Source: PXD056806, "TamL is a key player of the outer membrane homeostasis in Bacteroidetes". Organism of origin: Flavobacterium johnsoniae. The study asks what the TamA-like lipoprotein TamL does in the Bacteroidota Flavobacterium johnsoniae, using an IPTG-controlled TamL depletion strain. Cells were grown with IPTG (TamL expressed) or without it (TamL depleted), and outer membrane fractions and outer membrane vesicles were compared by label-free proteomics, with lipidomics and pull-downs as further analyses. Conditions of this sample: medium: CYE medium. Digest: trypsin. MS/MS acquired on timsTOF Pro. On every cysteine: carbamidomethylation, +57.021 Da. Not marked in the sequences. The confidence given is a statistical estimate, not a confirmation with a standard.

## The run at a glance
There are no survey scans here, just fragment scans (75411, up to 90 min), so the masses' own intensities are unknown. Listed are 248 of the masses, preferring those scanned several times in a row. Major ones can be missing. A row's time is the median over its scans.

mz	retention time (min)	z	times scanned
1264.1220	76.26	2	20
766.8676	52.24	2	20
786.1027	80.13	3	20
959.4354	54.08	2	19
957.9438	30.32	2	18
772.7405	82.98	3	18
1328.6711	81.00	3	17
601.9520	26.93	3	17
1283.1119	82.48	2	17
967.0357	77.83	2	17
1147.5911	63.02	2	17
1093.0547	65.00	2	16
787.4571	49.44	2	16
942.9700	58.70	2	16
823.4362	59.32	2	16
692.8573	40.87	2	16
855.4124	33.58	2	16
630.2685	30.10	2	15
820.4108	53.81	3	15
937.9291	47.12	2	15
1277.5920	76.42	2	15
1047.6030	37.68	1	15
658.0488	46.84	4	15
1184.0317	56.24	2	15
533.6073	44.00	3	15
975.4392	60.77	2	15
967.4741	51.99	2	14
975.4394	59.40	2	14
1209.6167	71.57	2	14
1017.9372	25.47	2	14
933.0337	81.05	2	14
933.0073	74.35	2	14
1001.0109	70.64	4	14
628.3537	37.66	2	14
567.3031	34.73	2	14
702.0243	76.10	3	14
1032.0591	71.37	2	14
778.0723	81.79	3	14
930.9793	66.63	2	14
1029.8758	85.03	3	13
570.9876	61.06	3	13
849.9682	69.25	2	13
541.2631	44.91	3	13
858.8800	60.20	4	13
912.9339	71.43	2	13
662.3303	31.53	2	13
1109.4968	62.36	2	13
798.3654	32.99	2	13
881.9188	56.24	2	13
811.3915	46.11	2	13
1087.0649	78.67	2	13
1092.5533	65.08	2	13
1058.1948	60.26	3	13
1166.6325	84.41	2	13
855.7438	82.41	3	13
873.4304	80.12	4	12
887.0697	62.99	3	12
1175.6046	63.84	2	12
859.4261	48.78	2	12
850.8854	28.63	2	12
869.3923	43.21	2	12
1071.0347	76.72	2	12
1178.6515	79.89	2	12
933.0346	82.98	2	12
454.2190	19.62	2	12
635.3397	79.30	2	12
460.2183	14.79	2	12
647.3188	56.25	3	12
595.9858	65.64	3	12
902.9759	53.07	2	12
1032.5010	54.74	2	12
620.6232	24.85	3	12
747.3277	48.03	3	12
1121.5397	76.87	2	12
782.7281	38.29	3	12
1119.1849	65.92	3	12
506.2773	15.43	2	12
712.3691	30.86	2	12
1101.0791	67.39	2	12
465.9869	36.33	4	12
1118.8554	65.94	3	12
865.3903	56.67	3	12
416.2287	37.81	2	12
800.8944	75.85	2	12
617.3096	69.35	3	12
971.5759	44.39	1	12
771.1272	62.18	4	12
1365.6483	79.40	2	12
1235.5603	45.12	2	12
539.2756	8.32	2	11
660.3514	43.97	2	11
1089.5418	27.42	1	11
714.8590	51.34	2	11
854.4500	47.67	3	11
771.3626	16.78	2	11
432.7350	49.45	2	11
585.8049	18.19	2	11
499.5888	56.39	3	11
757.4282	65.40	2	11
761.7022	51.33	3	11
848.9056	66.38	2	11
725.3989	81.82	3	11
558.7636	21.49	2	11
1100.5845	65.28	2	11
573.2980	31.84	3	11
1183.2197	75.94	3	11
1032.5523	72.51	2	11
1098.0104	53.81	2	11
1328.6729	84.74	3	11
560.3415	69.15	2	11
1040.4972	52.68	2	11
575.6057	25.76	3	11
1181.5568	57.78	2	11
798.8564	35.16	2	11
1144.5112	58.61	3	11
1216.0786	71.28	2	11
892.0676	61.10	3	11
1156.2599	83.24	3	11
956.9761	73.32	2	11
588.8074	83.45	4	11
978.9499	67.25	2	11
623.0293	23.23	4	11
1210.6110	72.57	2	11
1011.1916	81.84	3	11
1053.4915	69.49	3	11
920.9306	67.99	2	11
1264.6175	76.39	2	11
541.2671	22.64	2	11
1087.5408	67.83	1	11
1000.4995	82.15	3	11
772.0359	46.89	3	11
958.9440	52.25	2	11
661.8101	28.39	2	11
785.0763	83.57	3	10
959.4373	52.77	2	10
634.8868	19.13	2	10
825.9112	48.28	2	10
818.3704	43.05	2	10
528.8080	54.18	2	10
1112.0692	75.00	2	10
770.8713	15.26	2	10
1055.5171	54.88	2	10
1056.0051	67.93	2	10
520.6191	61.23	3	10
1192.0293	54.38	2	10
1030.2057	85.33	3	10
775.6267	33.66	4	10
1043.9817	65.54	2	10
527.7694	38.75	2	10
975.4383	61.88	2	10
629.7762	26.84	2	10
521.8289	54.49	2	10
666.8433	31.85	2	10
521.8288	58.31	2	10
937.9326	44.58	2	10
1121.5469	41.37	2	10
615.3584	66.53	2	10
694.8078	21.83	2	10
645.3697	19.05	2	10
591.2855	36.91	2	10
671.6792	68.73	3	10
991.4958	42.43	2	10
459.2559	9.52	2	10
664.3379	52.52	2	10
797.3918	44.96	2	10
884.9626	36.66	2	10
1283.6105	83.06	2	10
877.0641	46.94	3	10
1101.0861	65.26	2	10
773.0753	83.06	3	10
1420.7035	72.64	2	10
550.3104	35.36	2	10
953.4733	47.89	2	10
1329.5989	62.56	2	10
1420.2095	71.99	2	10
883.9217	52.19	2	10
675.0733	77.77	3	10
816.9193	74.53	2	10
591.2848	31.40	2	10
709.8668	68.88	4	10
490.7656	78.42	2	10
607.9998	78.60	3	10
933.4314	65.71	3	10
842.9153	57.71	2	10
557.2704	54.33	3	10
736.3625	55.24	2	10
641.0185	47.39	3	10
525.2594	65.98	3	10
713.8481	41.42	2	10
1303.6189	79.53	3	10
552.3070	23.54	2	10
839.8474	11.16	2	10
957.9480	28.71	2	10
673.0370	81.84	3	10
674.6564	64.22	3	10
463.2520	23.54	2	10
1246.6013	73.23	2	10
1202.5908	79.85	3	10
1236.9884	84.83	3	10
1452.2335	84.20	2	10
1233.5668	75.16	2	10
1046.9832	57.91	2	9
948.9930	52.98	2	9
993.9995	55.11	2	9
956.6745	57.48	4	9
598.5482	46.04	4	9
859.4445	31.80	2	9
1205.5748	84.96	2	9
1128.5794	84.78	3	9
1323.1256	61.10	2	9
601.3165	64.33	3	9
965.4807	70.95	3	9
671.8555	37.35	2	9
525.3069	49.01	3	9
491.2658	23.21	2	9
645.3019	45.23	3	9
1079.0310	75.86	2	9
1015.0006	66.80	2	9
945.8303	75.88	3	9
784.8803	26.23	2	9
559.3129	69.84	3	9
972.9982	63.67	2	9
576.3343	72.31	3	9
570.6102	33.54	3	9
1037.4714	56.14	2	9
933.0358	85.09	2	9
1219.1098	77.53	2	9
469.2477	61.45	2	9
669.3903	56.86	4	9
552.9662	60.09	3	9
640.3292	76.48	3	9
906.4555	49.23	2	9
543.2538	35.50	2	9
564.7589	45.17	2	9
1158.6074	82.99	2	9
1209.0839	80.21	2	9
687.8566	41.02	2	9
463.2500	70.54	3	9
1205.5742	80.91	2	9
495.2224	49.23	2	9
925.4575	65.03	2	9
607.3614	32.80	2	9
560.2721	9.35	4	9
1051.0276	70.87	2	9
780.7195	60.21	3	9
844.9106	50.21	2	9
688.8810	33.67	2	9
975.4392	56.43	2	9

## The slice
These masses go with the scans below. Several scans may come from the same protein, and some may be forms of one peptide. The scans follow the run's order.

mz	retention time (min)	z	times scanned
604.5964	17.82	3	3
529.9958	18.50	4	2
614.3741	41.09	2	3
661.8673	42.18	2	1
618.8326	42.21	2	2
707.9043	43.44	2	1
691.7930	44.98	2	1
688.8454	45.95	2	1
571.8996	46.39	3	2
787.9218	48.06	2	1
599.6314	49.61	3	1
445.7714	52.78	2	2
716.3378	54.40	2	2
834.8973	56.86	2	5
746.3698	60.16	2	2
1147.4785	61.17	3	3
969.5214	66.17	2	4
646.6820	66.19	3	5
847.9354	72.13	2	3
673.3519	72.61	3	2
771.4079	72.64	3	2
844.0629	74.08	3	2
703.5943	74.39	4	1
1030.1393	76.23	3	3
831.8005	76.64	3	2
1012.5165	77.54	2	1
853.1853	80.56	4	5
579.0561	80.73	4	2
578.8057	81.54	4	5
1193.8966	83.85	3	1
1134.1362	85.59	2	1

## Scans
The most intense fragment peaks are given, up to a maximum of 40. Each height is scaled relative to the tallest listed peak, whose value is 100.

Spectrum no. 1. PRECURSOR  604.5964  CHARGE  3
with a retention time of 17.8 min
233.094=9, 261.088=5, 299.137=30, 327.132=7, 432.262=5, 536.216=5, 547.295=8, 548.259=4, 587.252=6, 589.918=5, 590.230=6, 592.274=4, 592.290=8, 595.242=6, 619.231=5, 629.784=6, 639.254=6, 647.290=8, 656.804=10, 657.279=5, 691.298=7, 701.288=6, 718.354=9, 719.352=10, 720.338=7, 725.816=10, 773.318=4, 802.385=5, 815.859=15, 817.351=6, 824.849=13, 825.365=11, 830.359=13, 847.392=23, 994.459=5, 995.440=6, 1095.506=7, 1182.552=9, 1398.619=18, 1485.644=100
Peptide: YYSSESTFEGDNERK
Estimated probability: 99%
Alternative assignments: none found
Source protein: 4Fe-4S ferredoxin, iron-sulfur binding domain protein (Fjoh_1635, A5FJF2)
Peaks accounted for:
432.262	y3 +ERK
718.354	y6 +GDN
847.392	y7 +E
994.459	y8 +F
1095.506	y9 +T
548.259	y9++
1182.552	y10 +S
1398.619	y12 +SE
1485.644	y13 +S
824.849	y14++ +Y
327.132	b2 +YY
830.359	y7-NH3
647.290	y11-H2O++
691.298	y12-NH3++
815.859	y14-H2O++
299.137	a2

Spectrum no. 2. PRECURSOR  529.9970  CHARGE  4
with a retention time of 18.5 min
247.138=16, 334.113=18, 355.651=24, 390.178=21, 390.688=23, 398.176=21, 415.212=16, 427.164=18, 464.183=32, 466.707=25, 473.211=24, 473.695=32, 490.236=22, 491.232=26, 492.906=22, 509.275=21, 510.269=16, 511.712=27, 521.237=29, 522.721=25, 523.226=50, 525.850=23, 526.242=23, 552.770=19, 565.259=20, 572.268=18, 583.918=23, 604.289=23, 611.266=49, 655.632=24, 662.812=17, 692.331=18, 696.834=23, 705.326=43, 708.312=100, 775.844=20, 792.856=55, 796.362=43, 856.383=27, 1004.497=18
Peptide: YKNQSGQHLEHSPFCER
Estimated probability: 90%
Alternative assignments: none found
Source protein: Homogentisate 1,2-dioxygenase (Fjoh_0728, A5FM05)
Peaks accounted for:
464.183	y3 +CER
611.266	y4 +F
708.312	y5 +P
398.176	y6++ +S
466.707	y7++ +H
856.383	y14++
705.326	b12++
522.721	y8-NH3++

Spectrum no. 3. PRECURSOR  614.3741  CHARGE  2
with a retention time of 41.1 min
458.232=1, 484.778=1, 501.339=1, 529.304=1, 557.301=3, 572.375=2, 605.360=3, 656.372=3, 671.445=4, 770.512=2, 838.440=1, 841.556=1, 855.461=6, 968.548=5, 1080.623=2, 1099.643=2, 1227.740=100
Peptide: KGSNAVVAQLIK
Estimated probability: 99%
Alternative assignments: none found
Source protein: 4Fe-4S ferredoxin, iron-sulfur binding domain protein (Fjoh_1635, A5FJF2)
Peaks accounted for:
501.339	y4
572.375	y5 +A
671.445	y6 +V
770.512	y7 +V
841.556	y8 +A
1099.643	y11 +GSN
458.232	b5
557.301	b6 +V
656.372	b7 +V
855.461	b9 +AQ
968.548	b10 +L
484.778	b10++
838.440	b9-NH3
529.304	a6
605.360	precursor-H2O++
1227.740	precursor

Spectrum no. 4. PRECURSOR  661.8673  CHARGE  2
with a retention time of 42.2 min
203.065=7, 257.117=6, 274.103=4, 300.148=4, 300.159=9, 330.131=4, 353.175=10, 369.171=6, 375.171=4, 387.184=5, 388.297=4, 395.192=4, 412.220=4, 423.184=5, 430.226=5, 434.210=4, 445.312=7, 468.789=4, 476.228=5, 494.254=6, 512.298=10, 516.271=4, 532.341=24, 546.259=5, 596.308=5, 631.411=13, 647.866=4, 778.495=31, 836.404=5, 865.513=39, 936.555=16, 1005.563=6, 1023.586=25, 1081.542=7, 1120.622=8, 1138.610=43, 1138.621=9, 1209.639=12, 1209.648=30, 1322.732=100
Peptide: LADSASFVSGLKK
Estimated probability: 99%
Alternative assignments: none found
Source protein: 4Fe-4S ferredoxin, iron-sulfur binding domain protein (Fjoh_1635, A5FJF2)
Peaks accounted for:
388.297	y3 +LKK
445.312	y4 +G
532.341	y5 +S
631.411	y6 +V
778.495	y7 +F
865.513	y8 +S
936.555	y9 +A
1023.586	y10 +S
512.298	y10++
1138.610	y11 +D
1209.648	y12 +A
300.159	b3 +LAD
387.184	b4 +S
1005.563	y10-H2O
369.171	b4-H2O
1322.732	precursor
203.065	DS internal
274.103	ADS internal

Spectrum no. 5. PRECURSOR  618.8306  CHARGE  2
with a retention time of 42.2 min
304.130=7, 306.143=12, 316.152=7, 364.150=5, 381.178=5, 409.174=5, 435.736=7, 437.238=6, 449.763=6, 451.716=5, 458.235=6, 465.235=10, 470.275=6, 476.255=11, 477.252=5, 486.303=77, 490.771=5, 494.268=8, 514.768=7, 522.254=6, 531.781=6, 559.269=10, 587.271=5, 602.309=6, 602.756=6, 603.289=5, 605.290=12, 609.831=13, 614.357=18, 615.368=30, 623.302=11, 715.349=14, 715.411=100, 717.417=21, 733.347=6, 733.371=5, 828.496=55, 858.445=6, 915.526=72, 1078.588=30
Peptide: GTYSLTQPTIR
Estimated probability: 99%
Alternative assignments: none found
Source protein: 4Fe-4S ferredoxin, iron-sulfur binding domain protein (Fjoh_1635, A5FJF2)
Peaks accounted for:
486.303	y4
614.357	y5 +Q
715.411	y6 +T
828.496	y7 +L
915.526	y8 +S
1078.588	y9 +Y
409.174	b4
522.254	b5 +L
623.302	b6 +T
304.130	b3-H2O
605.290	b6-H2O
733.347	b7-H2O
381.178	a4
609.831	precursor-H2O++
465.235	TYSL internal

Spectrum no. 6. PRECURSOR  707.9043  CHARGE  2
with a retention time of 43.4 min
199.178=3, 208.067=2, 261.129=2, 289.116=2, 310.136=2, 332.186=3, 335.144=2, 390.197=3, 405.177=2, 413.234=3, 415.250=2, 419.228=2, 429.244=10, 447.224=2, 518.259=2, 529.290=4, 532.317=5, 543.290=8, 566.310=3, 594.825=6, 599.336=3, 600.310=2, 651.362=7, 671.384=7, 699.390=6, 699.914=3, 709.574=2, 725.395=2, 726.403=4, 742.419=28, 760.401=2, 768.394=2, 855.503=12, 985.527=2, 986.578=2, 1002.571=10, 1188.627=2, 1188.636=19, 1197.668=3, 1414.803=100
Peptide: LIGEFIAKNPNAK
Estimated probability: 99%
Alternative assignments: none found
Source protein: 4Fe-4S ferredoxin, iron-sulfur binding domain protein (Fjoh_1635, A5FJF2)
Peaks accounted for:
429.244	y4
543.290	y5 +N
671.384	y6 +K
742.419	y7 +A
855.503	y8 +I
1002.571	y9 +F
566.310	y10++ +E
1188.636	y11 +G
594.825	y11++
651.362	y12++ +I
413.234	b4
986.578	b9
1197.668	b11 +PN
599.336	b11++
725.395	y7-NH3
199.178	a2
699.390	precursor-NH3++
1414.803	precursor
447.224	IGEF internal

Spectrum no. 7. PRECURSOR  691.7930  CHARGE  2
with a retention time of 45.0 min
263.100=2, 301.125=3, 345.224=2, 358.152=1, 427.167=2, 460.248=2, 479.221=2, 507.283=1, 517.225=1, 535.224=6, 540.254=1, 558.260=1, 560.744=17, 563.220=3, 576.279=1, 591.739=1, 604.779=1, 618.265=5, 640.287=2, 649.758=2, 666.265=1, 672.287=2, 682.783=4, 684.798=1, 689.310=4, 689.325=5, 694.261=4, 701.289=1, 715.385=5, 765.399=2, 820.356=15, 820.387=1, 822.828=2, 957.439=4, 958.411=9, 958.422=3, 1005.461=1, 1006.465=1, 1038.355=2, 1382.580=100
Peptide: FDYHMNDDLGR
Estimated probability: 99%
Alternative assignments: none found
Source protein: 4Fe-4S ferredoxin, iron-sulfur binding domain protein (Fjoh_1635, A5FJF2)
Peaks accounted for:
345.224	y3 +LGR
460.248	y4 +D
689.325	y6 +ND
820.356	y7 +M
479.221	y8++ +H
560.744	y9++ +Y
618.265	y10++ +D
263.100	b2 +FD
563.220	b4 +YH
694.261	b5 +M
1038.355	b8 +NDD
558.260	y5-NH3
672.287	y6-NH3
535.224	a4
666.265	a5
682.783	precursor-H2O++
1382.580	precursor

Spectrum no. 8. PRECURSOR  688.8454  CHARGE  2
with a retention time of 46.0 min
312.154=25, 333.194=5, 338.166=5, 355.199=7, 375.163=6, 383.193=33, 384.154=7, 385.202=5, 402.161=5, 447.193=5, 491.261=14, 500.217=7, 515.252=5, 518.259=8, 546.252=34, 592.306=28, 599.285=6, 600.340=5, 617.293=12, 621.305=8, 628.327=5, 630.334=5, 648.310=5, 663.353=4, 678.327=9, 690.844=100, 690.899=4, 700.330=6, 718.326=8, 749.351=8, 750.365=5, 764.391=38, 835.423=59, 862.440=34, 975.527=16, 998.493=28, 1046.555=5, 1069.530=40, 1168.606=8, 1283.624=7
Peptide: AN[+0.9840]SGAIIAGSSWNK
Estimated probability: 90%
Alternative assignments: none found
Source protein: 4Fe-4S ferredoxin, iron-sulfur binding domain protein (Fjoh_1635, A5FJF2)
Peaks accounted for:
621.305	y5
678.327	y6 +G
749.351	y7 +A
862.440	y8 +I
975.527	y9 +I
1046.555	y10 +A
402.161	b5
515.252	b6 +I
628.327	b7 +I
384.154	b5-H2O

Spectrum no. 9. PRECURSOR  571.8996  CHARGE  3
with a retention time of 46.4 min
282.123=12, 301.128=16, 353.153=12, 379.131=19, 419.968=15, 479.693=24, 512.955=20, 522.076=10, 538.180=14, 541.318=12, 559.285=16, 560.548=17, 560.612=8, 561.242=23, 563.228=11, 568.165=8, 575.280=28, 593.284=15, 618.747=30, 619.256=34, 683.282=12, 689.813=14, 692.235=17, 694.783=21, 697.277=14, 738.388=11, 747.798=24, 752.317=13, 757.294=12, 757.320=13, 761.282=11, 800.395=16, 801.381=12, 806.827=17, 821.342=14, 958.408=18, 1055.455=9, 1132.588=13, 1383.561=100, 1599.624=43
Peptide: NSEFDYHMN[+0.9840]DDLGR
Estimated probability: 98%
Alternative assignments: none found
Source protein: 4Fe-4S ferredoxin, iron-sulfur binding domain protein (Fjoh_1635, A5FJF2)
Peaks accounted for:
575.280	y5
821.342	y7 +MN[+0.9840]
958.408	y8 +H
561.242	y9++ +Y
618.747	y10++ +D
1383.561	y11 +F
1599.624	y13 +SE
683.282	y11-H2O++
747.798	y12-H2O++
761.282	b13-H2O++
301.128	YH internal
563.228	FDYH internal

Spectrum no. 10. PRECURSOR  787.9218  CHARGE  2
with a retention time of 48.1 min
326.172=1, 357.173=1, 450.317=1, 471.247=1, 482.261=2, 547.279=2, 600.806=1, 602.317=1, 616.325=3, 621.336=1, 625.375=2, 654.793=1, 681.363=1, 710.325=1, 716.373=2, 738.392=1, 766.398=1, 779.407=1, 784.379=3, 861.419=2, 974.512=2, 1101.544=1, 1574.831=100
Peptide: TIEKELSNLDGVEK
Estimated probability: 90%
Alternative assignments: none found
Source protein: Fjo10 (fjo10, Q9EZL5)
Peaks accounted for:
547.279	y5
861.419	y8 +SNL
974.512	y9 +L
616.325	y11++ +KE
600.806	b11++
326.172	b3-H2O
779.407	precursor-NH3++

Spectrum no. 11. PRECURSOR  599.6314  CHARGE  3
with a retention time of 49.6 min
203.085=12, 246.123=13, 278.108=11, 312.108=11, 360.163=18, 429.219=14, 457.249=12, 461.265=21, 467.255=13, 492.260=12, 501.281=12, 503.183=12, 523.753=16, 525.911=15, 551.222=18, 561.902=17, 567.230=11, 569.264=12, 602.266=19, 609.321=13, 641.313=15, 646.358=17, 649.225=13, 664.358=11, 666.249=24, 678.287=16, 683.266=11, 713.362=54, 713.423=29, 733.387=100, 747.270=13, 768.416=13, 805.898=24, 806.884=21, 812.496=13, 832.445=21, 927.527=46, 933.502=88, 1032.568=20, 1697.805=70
Peptide: VSWDNYVTVSNADAKK
Estimated probability: 99%
Alternative assignments: none found
Source protein: 4Fe-4S ferredoxin, iron-sulfur binding domain protein (Fjoh_1635, A5FJF2)
Peaks accounted for:
461.265	y4
646.358	y6 +NA
733.387	y7 +S
832.445	y8 +V
933.502	y9 +T
467.255	y9++
1032.568	y10 +V
805.898	y14++
1697.805	y15 +S
602.266	b5

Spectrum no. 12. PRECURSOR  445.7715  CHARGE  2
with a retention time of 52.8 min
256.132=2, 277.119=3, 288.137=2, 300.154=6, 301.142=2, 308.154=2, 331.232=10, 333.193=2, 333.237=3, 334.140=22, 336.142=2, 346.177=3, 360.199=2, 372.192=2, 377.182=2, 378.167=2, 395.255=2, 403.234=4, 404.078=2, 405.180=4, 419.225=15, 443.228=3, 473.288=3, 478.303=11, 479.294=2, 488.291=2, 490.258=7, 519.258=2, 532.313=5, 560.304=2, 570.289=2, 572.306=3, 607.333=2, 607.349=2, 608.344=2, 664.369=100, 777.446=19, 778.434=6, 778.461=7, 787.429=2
Compared with scan 6, this peptide measures about 524.27 Da lighter. Shifted by that mass: that scan's y8 to 331.232 (y3 here), y9 to 478.303 (y4 here), y11 to 664.369 (y6 here).
Peptide: LIGEFIAK
Estimated probability: 99%
Alternative assignments: none found
Source protein: 4Fe-4S ferredoxin, iron-sulfur binding domain protein (Fjoh_1635, A5FJF2)
Peaks accounted for:
331.232	y3 +IAK
478.303	y4 +F
607.349	y5 +E
664.369	y6 +G
777.446	y7 +I
560.304	b5
532.313	a5
277.119	EF internal
300.154	IGE internal
334.140	GEF internal

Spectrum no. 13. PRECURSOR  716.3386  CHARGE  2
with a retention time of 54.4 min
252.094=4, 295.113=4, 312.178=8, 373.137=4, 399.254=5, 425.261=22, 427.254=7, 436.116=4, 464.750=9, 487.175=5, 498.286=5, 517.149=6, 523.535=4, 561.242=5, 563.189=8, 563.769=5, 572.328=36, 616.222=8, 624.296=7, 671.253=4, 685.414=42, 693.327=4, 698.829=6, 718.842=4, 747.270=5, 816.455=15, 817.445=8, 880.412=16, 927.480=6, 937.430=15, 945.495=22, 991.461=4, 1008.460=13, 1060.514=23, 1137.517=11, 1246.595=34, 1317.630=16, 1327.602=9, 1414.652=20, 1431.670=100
Peptide: NADADEMLFIHR
Estimated probability: 99%
Alternative assignments: none found
Source protein: Homogentisate 1,2-dioxygenase (Fjoh_0728, A5FM05)
Peaks accounted for:
312.178	y2 +HR
425.261	y3 +I
572.328	y4 +F
685.414	y5 +L
816.455	y6 +M
945.495	y7 +E
1060.514	y8 +D
1246.595	y10 +DA
1317.630	y11 +A
487.175	b5
616.222	b6 +E
747.270	b7 +M
927.480	y7-H2O
1431.670	precursor
373.137	ADAD internal

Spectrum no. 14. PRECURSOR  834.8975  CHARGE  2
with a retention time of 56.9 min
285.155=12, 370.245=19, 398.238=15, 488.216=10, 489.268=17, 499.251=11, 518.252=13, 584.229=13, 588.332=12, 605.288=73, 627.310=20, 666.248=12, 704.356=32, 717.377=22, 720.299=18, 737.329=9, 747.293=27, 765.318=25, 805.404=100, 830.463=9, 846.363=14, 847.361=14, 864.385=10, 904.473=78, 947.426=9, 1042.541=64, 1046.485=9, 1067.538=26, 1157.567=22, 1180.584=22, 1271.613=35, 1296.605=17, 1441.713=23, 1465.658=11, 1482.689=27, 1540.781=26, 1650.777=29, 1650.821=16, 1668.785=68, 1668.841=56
Against scan 11, this peptide measures about 128.09 Da lighter. Moved by the same mass: scan 11's y7 to 605.288 (y6 here), y8 to 704.356 (y7 here), y9 to 805.404 (y8 here), y10 to 904.473 (y9 here).
Peptide: VSWDNYVTVSNADAK
Estimated probability: 99%
Alternative assignments: none found
Source protein: 4Fe-4S ferredoxin, iron-sulfur binding domain protein (Fjoh_1635, A5FJF2)
Peaks accounted for:
518.252	y5
605.288	y6 +S
704.356	y7 +V
805.404	y8 +T
904.473	y9 +V
1067.538	y10 +Y
1296.605	y12 +DN
1482.689	y13 +W
488.216	b4
765.318	b6 +NY
864.385	b7 +V
1465.658	y13-NH3
847.361	b7-NH3
947.426	b8-H2O
1046.485	b9-H2O
737.329	a6
1668.785	precursor
Likely co-fragmented peptide: GAVGINDPDIEVNVEK (2+), giving b4 285.155, b5 398.238, y4 489.268, y5 588.332, b7 627.310, y6 717.377, y7 830.463, y9 1042.541, y10 1157.567, b12 1180.584, y11 1271.613, y13 1441.713, y14 1540.781

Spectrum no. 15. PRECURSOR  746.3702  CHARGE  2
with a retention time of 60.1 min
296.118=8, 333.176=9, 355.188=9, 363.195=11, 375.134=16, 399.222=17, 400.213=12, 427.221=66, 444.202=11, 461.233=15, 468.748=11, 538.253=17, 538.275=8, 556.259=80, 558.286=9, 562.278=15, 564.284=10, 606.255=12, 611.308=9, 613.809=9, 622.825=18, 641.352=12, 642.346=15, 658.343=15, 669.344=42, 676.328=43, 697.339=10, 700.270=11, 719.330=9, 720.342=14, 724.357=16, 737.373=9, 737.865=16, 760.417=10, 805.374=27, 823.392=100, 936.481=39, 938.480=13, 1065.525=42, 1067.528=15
Peptide: ET[-18.0106]TLEIFNTQDAK
Estimated probability: 35%
Alternative assignments: ETT[-18.0106]LEIFNTQDAK (35%); E[-18.0106]TTLEIFNTQDAK (15%)
These differ only in where the modification sits.
Source protein: 4Fe-4S ferredoxin, iron-sulfur binding domain protein (Fjoh_1635, A5FJF2)
Peaks accounted for, assuming the first:
333.176	y3 +DAK
461.233	y4 +Q
562.278	y5 +T
676.328	y6 +N
823.392	y7 +F
936.481	y8 +I
468.748	y8++
1065.525	y9 +E
427.221	b4
556.259	b5 +E
669.344	b6 +I
444.202	y4-NH3
805.374	y7-H2O
538.253	b5-H2O
399.222	a4
641.352	a6
737.373	precursor-H2O++
737.865	precursor-NH3++

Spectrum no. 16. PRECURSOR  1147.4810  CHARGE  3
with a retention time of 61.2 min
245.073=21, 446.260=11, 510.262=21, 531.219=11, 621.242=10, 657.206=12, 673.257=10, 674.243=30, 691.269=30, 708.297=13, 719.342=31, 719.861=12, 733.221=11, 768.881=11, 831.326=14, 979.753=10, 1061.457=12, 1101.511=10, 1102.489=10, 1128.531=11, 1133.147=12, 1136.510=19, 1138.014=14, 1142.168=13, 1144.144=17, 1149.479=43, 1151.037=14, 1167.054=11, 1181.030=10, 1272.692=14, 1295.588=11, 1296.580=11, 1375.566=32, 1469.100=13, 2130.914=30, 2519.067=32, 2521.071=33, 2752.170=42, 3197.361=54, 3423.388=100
Peptide: DEFNNACACSAACSSGAMVFGDVNDKESEVAK
Estimated probability: 90%
Alternative assignments: none found
Source protein: 4Fe-4S ferredoxin, iron-sulfur binding domain protein (Fjoh_1635, A5FJF2)
Peaks accounted for:
446.260	y4
510.262	y9++
719.342	y13++
768.881	y14++ +V
1136.510	y22++
2519.067	y24 +CS
1295.588	y25++ +A
1375.566	y26++ +C
245.073	b2 +DE
691.269	b6
673.257	b6-H2O
674.243	b6-NH3

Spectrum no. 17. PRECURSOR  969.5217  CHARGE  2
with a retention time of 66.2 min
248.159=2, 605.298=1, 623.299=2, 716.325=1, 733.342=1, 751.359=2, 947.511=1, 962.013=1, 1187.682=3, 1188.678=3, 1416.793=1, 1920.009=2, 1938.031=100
Relative to scan 5, this peptide measures about 701.38 Da heavier. The peaks in common include that scan's b6. Shifted by that mass: that scan's y4 to 1187.682 (y10 here), y6 to 1416.793 (y12 here).
Peptide: GTYSLTQPTIRPIFDTK
Estimated probability: 90%
Alternative assignments: none found
Source protein: 4Fe-4S ferredoxin, iron-sulfur binding domain protein (Fjoh_1635, A5FJF2)
Peaks accounted for:
248.159	y2 +TK
1187.682	y10
1416.793	y12 +TQ
623.299	b6
751.359	b7 +Q
605.298	b6-H2O
733.342	b7-H2O
1938.031	precursor
1188.678	y10 isotope

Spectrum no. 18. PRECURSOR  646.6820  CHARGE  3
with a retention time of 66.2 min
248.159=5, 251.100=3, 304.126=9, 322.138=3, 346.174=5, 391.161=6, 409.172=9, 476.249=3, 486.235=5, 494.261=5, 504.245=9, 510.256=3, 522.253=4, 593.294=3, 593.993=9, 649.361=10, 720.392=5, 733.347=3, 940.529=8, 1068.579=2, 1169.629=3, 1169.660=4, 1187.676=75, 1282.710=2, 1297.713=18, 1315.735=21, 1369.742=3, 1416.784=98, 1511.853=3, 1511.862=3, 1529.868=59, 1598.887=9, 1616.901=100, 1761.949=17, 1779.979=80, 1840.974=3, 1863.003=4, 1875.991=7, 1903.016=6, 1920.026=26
Same neutral mass as scan 17, at another charge and at about the same time. The peaks in common include that scan's y2, y10 and y12.
Peptide: GTYSLTQPTIRPIFDTK
Estimated probability: 99%
Alternative assignments: none found
Source protein: 4Fe-4S ferredoxin, iron-sulfur binding domain protein (Fjoh_1635, A5FJF2)
Peaks accounted for:
248.159	y2 +TK
510.256	y4 +FD
720.392	y6 +PI
1187.676	y10
1315.735	y11 +Q
1416.784	y12 +T
1529.868	y13 +L
1616.901	y14 +S
593.993	y15+++ +Y
322.138	b3 +GTY
409.172	b4 +S
522.253	b5 +L
1169.660	y10-H2O
1511.862	y13-H2O
1598.887	y14-H2O
1761.949	y15-H2O
1863.003	y16-H2O
304.126	b3-H2O
391.161	b4-H2O
504.245	b5-H2O
733.347	b7-H2O
494.261	a5
251.100	YS internal

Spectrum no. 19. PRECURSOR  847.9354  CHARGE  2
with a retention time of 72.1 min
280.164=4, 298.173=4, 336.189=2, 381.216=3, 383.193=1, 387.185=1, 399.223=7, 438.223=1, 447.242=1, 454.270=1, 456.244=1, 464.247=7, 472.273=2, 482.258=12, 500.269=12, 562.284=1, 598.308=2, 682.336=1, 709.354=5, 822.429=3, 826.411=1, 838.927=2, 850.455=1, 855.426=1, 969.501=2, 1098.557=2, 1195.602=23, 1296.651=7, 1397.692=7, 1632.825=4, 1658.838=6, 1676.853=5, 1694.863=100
Peptide: unassigned

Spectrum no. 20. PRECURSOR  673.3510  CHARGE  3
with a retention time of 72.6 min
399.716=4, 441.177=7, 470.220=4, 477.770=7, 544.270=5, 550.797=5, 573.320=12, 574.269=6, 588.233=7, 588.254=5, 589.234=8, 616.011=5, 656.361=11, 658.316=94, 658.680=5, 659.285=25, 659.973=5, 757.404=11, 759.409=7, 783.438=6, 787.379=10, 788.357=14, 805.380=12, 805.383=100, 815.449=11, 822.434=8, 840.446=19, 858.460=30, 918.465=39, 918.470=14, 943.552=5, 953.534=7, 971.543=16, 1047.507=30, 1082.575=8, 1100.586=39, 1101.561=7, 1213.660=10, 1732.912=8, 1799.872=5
Peptide: GDIIKETTLEIFNT[-18.0106]QDAK
Estimated probability: 55%
Alternative assignments: GDIIKETTLEIFNTQD[-18.0106]AK (30%)
These differ only in where the modification sits.
Source protein: 4Fe-4S ferredoxin, iron-sulfur binding domain protein (Fjoh_1635, A5FJF2)
Peaks accounted for, assuming the first:
544.270	y5
658.316	y6 +N
805.383	y7 +F
918.470	y8 +I
1047.507	y9 +E
1732.912	y15
656.361	b6
757.404	b7 +T
858.460	b8 +T
971.543	b9 +L
1100.586	b10 +E
550.797	b10++
1213.660	b11 +I
787.379	y7-H2O
788.357	y7-NH3
840.446	b8-H2O
953.534	b9-H2O
1082.575	b10-H2O
943.552	a9

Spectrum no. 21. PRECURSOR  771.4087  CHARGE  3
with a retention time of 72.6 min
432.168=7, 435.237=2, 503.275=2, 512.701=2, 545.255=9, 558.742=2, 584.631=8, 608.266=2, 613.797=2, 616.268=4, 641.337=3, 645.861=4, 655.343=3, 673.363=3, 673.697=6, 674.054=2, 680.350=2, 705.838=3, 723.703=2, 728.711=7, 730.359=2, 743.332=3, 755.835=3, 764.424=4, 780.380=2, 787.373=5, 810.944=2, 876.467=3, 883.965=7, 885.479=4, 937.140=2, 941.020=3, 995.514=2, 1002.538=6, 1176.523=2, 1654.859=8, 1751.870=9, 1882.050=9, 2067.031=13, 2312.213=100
Peptide: MYHLLEHVGTKPNVFYHVK
Estimated probability: 90%
Alternative assignments: none found
Source protein: 4Fe-4S ferredoxin, iron-sulfur binding domain protein (Fjoh_1635, A5FJF2)
Peaks accounted for:
1654.859	y14
941.020	y16++ +LL
432.168	b3 +MYH
545.255	b4 +L
787.373	b6 +LE
655.343	b11++
883.965	b15++
2067.031	b17 +YH
2312.213	precursor

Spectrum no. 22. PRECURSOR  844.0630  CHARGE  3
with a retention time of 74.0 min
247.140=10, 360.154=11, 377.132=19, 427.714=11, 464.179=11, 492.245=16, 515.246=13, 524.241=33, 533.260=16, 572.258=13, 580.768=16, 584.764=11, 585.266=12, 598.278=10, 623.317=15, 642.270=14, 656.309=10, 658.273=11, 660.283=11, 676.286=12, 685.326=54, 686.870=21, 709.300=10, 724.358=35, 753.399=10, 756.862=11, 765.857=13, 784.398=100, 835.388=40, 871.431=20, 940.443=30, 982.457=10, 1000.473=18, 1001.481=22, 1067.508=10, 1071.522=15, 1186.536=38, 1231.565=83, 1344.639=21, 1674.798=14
Peptide: HVVYDAVSSSDALDAFETVYGER
Estimated probability: 99%
Alternative assignments: none found
Source protein: 4Fe-4S ferredoxin, iron-sulfur binding domain protein (Fjoh_1635, A5FJF2)
Peaks accounted for:
524.241	y4
623.317	y5 +V
724.358	y6 +T
1000.473	y8 +FE
1071.522	y9 +A
1186.536	y10 +D
685.326	b6
784.398	b7 +V
871.431	b8 +S
580.768	b11++ +SSD
1231.565	b12 +A
1344.639	b13 +L
765.857	b15++ +DA
835.388	y7-H2O
982.457	y8-H2O
584.764	y10-H2O++
585.266	y10-NH3++
940.443	b9-H2O
756.862	b15-H2O++
377.132	SSSD internal
1001.481	y8 isotope

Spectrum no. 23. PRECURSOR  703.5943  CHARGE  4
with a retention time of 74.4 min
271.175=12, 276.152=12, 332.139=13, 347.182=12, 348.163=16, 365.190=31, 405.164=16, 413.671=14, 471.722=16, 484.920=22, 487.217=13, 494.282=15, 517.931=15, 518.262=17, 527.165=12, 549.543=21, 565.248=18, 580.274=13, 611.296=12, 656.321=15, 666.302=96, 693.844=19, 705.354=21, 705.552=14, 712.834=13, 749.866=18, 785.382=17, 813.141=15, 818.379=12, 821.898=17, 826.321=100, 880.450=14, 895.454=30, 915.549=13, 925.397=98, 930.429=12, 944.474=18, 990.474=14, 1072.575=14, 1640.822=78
Peptide: VHQPPPVHQTFETAAFVVCSFCPR
Estimated probability: 90%
Alternative assignments: none found
Source protein: Homogentisate 1,2-dioxygenase (Fjoh_0728, A5FM05)
Peaks accounted for:
666.302	y5
826.321	y6 +C
413.671	y6++
925.397	y7 +V
365.190	b3 +VHQ
749.866	b13++
785.382	b14++ +A
1640.822	b15 +A
405.164	y6-NH3++
347.182	b3-H2O
348.163	b3-NH3

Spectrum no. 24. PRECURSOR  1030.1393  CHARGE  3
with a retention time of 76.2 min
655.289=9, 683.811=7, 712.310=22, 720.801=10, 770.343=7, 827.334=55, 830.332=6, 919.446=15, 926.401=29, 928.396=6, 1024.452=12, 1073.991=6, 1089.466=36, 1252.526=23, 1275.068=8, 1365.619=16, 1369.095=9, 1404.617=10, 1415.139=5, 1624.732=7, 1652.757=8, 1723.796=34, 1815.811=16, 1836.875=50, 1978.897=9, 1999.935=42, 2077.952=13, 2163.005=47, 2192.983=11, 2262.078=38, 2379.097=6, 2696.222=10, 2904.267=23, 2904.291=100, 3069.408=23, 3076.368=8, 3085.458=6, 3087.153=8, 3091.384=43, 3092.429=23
Peptide: AIPAPYNHSNIDSDEVLYYVDGDFMSR
Estimated probability: 90%
Alternative assignments: none found
Source protein: Homogentisate 1,2-dioxygenase (Fjoh_0728, A5FM05)
Peaks accounted for:
655.289	y5
712.310	y6 +G
827.334	y7 +D
926.401	y8 +V
1089.466	y9 +Y
1252.526	y10 +Y
1365.619	y11 +L
2904.267	y25
1624.732	b15
1723.796	b16 +V
1836.875	b17 +L
1999.935	b18 +Y
2163.005	b19 +Y
2262.078	b20 +V
1275.068	b23++ +DGD
2696.222	b24 +F
1024.452	precursor-NH3+++

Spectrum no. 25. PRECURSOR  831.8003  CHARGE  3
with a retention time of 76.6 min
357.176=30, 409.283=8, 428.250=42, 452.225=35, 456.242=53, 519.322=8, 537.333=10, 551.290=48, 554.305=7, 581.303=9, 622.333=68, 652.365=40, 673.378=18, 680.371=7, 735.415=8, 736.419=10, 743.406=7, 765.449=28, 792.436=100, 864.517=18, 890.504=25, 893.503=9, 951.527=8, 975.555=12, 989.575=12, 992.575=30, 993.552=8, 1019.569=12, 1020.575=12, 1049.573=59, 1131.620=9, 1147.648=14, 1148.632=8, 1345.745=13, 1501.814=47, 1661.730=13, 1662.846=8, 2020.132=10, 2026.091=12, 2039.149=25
Peptide: LENVPVIVQPGQAVGTVGLAVGYGR
Estimated probability: 99%
Alternative assignments: none found
Source protein: 4Fe-4S ferredoxin, iron-sulfur binding domain protein (Fjoh_1635, A5FJF2)
Peaks accounted for:
452.225	y4
551.290	y5 +V
622.333	y6 +A
735.415	y7 +L
792.436	y8 +G
1049.573	y11 +GTV
1148.632	y12 +V
1019.569	y21++
357.176	b3 +LEN
456.242	b4 +V
652.365	b6 +PV
765.449	b7 +I
864.517	b8 +V
992.575	b9 +Q
1345.745	b13
1501.814	b15 +VG
1131.620	y12-NH3
2020.132	y21-H2O
975.555	b9-NH3
428.250	a4
409.283	VPVI internal

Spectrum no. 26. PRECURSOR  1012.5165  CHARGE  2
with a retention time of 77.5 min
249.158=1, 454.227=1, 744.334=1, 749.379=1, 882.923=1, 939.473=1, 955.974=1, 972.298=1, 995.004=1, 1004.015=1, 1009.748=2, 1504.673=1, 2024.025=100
Peptide: LPNELETYDEKGDFLIK
Estimated probability: 90%
Alternative assignments: none found
Source protein: Homogentisate 1,2-dioxygenase (Fjoh_0728, A5FM05)
Peaks accounted for:
955.974	y16++
454.227	b4
1504.673	b13
882.923	b15++ +FL
939.473	b16++ +I
744.334	b13-NH3++
1004.015	precursor-NH3++
2024.025	precursor

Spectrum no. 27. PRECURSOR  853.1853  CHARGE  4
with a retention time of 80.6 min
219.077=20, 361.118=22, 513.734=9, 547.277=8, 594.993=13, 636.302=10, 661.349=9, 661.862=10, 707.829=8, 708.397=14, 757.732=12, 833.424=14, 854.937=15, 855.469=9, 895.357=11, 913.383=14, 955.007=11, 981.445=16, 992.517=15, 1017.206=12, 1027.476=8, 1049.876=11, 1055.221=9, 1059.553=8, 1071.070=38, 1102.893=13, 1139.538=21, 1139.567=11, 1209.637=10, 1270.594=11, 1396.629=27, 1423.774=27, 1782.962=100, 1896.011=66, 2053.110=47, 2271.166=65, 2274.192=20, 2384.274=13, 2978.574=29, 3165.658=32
Peptide: DMNAGSVHTLIMSGVNPVYTLADSASFVSGLKK
Estimated probability: 90%
Alternative assignments: none found
Source protein: 4Fe-4S ferredoxin, iron-sulfur binding domain protein (Fjoh_1635, A5FJF2)
Peaks accounted for:
1209.637	y12
661.862	y13++ +L
1423.774	y14 +T
1782.962	y17 +PVY
594.993	y17+++
2053.110	y20 +GVN
2271.166	y22 +MS
757.732	y22+++
2384.274	y23 +I
2978.574	y29
1017.206	y30+++ +A
1055.221	y31+++ +N
361.118	b3 +DMN
913.383	b9
513.734	b10++ +L
1139.538	b11 +I
1270.594	b12 +M
707.829	b14++ +SG
1396.629	b14-H2O
219.077	a2

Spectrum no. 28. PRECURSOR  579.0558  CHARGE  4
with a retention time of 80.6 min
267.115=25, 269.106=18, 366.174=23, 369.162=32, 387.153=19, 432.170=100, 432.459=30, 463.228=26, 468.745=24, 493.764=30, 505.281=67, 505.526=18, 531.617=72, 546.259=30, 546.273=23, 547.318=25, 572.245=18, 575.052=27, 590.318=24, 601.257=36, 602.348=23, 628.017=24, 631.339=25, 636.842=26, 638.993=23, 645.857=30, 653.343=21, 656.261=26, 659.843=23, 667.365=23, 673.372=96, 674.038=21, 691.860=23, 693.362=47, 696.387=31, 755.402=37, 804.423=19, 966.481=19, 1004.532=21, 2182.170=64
Peptide: unassigned

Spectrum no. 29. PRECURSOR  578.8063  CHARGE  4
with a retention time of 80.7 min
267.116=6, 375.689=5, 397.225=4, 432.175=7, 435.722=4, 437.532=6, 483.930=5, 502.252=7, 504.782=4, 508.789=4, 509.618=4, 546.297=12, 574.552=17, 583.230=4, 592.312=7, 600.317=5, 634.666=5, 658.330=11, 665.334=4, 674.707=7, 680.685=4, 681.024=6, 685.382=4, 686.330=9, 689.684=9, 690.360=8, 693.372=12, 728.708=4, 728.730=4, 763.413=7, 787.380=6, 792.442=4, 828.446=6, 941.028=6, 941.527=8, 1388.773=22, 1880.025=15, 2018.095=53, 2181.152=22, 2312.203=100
The same neutral mass as scan 21, in a different charge state, but 8 min later. Recurring here: that scan's b3, b6 and y16++.
Peptide: MYHLLEHVGTKPNVFYHVK
Estimated probability: 99%
Alternative assignments: none found
Source protein: 4Fe-4S ferredoxin, iron-sulfur binding domain protein (Fjoh_1635, A5FJF2)
Peaks accounted for:
546.297	y4
693.372	y5 +F
792.442	y6 +V
1388.773	y12
763.413	y13++ +H
941.028	y16++ +LLE
2018.095	y17 +H
2181.152	y18 +Y
432.175	b3 +MYH
658.330	b5 +LL
787.380	b6 +E
689.684	b17+++
267.116	a2
574.552	precursor-NH3++++
2312.203	precursor
941.527	y16++ isotope

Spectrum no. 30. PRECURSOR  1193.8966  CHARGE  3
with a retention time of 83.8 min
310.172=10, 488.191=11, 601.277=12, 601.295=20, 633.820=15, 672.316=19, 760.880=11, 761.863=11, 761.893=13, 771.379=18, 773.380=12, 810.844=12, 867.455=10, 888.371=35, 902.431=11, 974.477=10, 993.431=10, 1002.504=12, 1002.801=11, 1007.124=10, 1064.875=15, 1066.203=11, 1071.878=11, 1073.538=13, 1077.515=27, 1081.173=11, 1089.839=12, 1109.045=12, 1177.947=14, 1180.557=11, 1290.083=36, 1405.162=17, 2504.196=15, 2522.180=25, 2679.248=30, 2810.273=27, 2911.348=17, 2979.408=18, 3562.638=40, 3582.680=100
Peptide: ETQELAVMVDTFRPLMVTEEAMGLDDGQYYK
Estimated probability: 90%
Alternative assignments: none found
Source protein: Homogentisate 1,2-dioxygenase (Fjoh_0728, A5FM05)
Peaks accounted for:
310.172	y2 +YK
601.295	y4 +QY
888.371	y7 +DDG
1290.083	y22++
1405.162	y24++ +MV
488.191	b4
601.277	b5 +L
672.316	b6 +A
771.379	b7 +V
902.431	b8 +M
760.880	b13++
2522.180	b22
2979.408	b27
2504.196	b22-H2O

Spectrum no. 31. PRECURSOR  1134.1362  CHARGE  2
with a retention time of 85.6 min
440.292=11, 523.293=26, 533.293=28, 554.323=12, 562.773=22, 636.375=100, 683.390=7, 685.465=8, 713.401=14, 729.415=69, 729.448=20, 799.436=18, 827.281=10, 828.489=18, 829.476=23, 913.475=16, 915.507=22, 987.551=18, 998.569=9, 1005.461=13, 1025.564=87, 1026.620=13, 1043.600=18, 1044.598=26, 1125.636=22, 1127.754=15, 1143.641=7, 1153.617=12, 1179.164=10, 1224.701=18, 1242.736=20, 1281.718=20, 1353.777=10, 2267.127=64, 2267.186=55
Peptide: [-17.0265]-QALVQIYNIVVGASVPVSLDAK
Estimated probability: 99%
Alternative assignments: none found
Source protein: 4Fe-4S ferredoxin, iron-sulfur binding domain protein (Fjoh_1635, A5FJF2)
Peaks accounted for:
533.293	y5
729.415	y7 +PV
828.489	y8 +V
915.507	y9 +S
523.293	b5
636.375	b6 +I
799.436	b7 +Y
913.475	b8 +N
1125.636	b10 +IV
1224.701	b11 +V
1281.718	b12 +G
1025.564	y11-H2O

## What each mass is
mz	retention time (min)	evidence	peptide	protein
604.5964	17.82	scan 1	YYSSESTFEGDNERK	4Fe-4S ferredoxin, iron-sulfur binding domain protein (A5FJF2)
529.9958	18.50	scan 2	YKNQSGQHLEHSPFCER	Homogentisate 1,2-dioxygenase (A5FM05)
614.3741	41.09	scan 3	KGSNAVVAQLIK	4Fe-4S ferredoxin, iron-sulfur binding domain protein (A5FJF2)
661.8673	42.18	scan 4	LADSASFVSGLKK	4Fe-4S ferredoxin, iron-sulfur binding domain protein (A5FJF2)
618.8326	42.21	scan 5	GTYSLTQPTIR	4Fe-4S ferredoxin, iron-sulfur binding domain protein (A5FJF2)
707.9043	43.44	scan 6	LIGEFIAKNPNAK	4Fe-4S ferredoxin, iron-sulfur binding domain protein (A5FJF2)
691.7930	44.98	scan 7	FDYHMNDDLGR	4Fe-4S ferredoxin, iron-sulfur binding domain protein (A5FJF2)
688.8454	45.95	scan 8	AN[+0.9840]SGAIIAGSSWNK	4Fe-4S ferredoxin, iron-sulfur binding domain protein (A5FJF2)
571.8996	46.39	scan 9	NSEFDYHMN[+0.9840]DDLGR	4Fe-4S ferredoxin, iron-sulfur binding domain protein (A5FJF2)
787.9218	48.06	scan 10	TIEKELSNLDGVEK	fjo10
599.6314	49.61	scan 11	VSWDNYVTVSNADAKK	4Fe-4S ferredoxin, iron-sulfur binding domain protein (A5FJF2)
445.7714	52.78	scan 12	LIGEFIAK	4Fe-4S ferredoxin, iron-sulfur binding domain protein (A5FJF2)
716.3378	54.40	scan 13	NADADEMLFIHR	Homogentisate 1,2-dioxygenase (A5FM05)
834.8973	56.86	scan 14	VSWDNYVTVSNADAK	4Fe-4S ferredoxin, iron-sulfur binding domain protein (A5FJF2)
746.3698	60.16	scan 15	ET[-18.0106]TLEIFNTQDAK (site uncertain)	4Fe-4S ferredoxin, iron-sulfur binding domain protein (A5FJF2)
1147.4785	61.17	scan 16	DEFNNACACSAACSSGAMVFGDVNDKESEVAK	4Fe-4S ferredoxin, iron-sulfur binding domain protein (A5FJF2)
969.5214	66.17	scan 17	GTYSLTQPTIRPIFDTK	4Fe-4S ferredoxin, iron-sulfur binding domain protein (A5FJF2)
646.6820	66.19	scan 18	GTYSLTQPTIRPIFDTK	4Fe-4S ferredoxin, iron-sulfur binding domain protein (A5FJF2)
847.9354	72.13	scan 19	no label	-
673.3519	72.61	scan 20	GDIIKETTLEIFNT[-18.0106]QDAK (site uncertain)	4Fe-4S ferredoxin, iron-sulfur binding domain protein (A5FJF2)
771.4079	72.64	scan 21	MYHLLEHVGTKPNVFYHVK	4Fe-4S ferredoxin, iron-sulfur binding domain protein (A5FJF2)
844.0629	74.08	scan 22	HVVYDAVSSSDALDAFETVYGER	4Fe-4S ferredoxin, iron-sulfur binding domain protein (A5FJF2)
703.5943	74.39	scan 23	VHQPPPVHQTFETAAFVVCSFCPR	Homogentisate 1,2-dioxygenase (A5FM05)
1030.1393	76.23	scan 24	AIPAPYNHSNIDSDEVLYYVDGDFMSR	Homogentisate 1,2-dioxygenase (A5FM05)
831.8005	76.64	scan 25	LENVPVIVQPGQAVGTVGLAVGYGR	4Fe-4S ferredoxin, iron-sulfur binding domain protein (A5FJF2)
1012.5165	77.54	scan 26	LPNELETYDEKGDFLIK	Homogentisate 1,2-dioxygenase (A5FM05)
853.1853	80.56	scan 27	DMNAGSVHTLIMSGVNPVYTLADSASFVSGLKK	4Fe-4S ferredoxin, iron-sulfur binding domain protein (A5FJF2)
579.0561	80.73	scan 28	no label	-
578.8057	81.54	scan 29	MYHLLEHVGTKPNVFYHVK	4Fe-4S ferredoxin, iron-sulfur binding domain protein (A5FJF2)
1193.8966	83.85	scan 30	ETQELAVMVDTFRPLMVTEEAMGLDDGQYYK	Homogentisate 1,2-dioxygenase (A5FM05)
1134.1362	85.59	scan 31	[-17.0265]-QALVQIYNIVVGASVPVSLDAK	4Fe-4S ferredoxin, iron-sulfur binding domain protein (A5FJF2)

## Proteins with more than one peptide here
- Scans 1, 3, 4, 5, 6, 7, 8, 9, 11, 12, 14, 15, 16, 17, 18, 20, 21, 22, 25, 27, 29 and 31: 20 peptides of 4Fe-4S ferredoxin, iron-sulfur binding domain protein (Fjoh_1635, A5FJF2). These scans cover residues 197-232, 306-327, 383-427, 466-482, 504-517, 585-600, 628-652, 703-720, 801-815, 904-917, 959-990 and 997-1015 of its 1019 residues.
- Scans 2, 13, 23, 24, 26 and 30: 6 peptides of Homogentisate 1,2-dioxygenase (Fjoh_0728, A5FM05). These scans cover residues 118-129, 183-199, 203-219, 262-285, 293-319 and 351-381 of its 385 residues.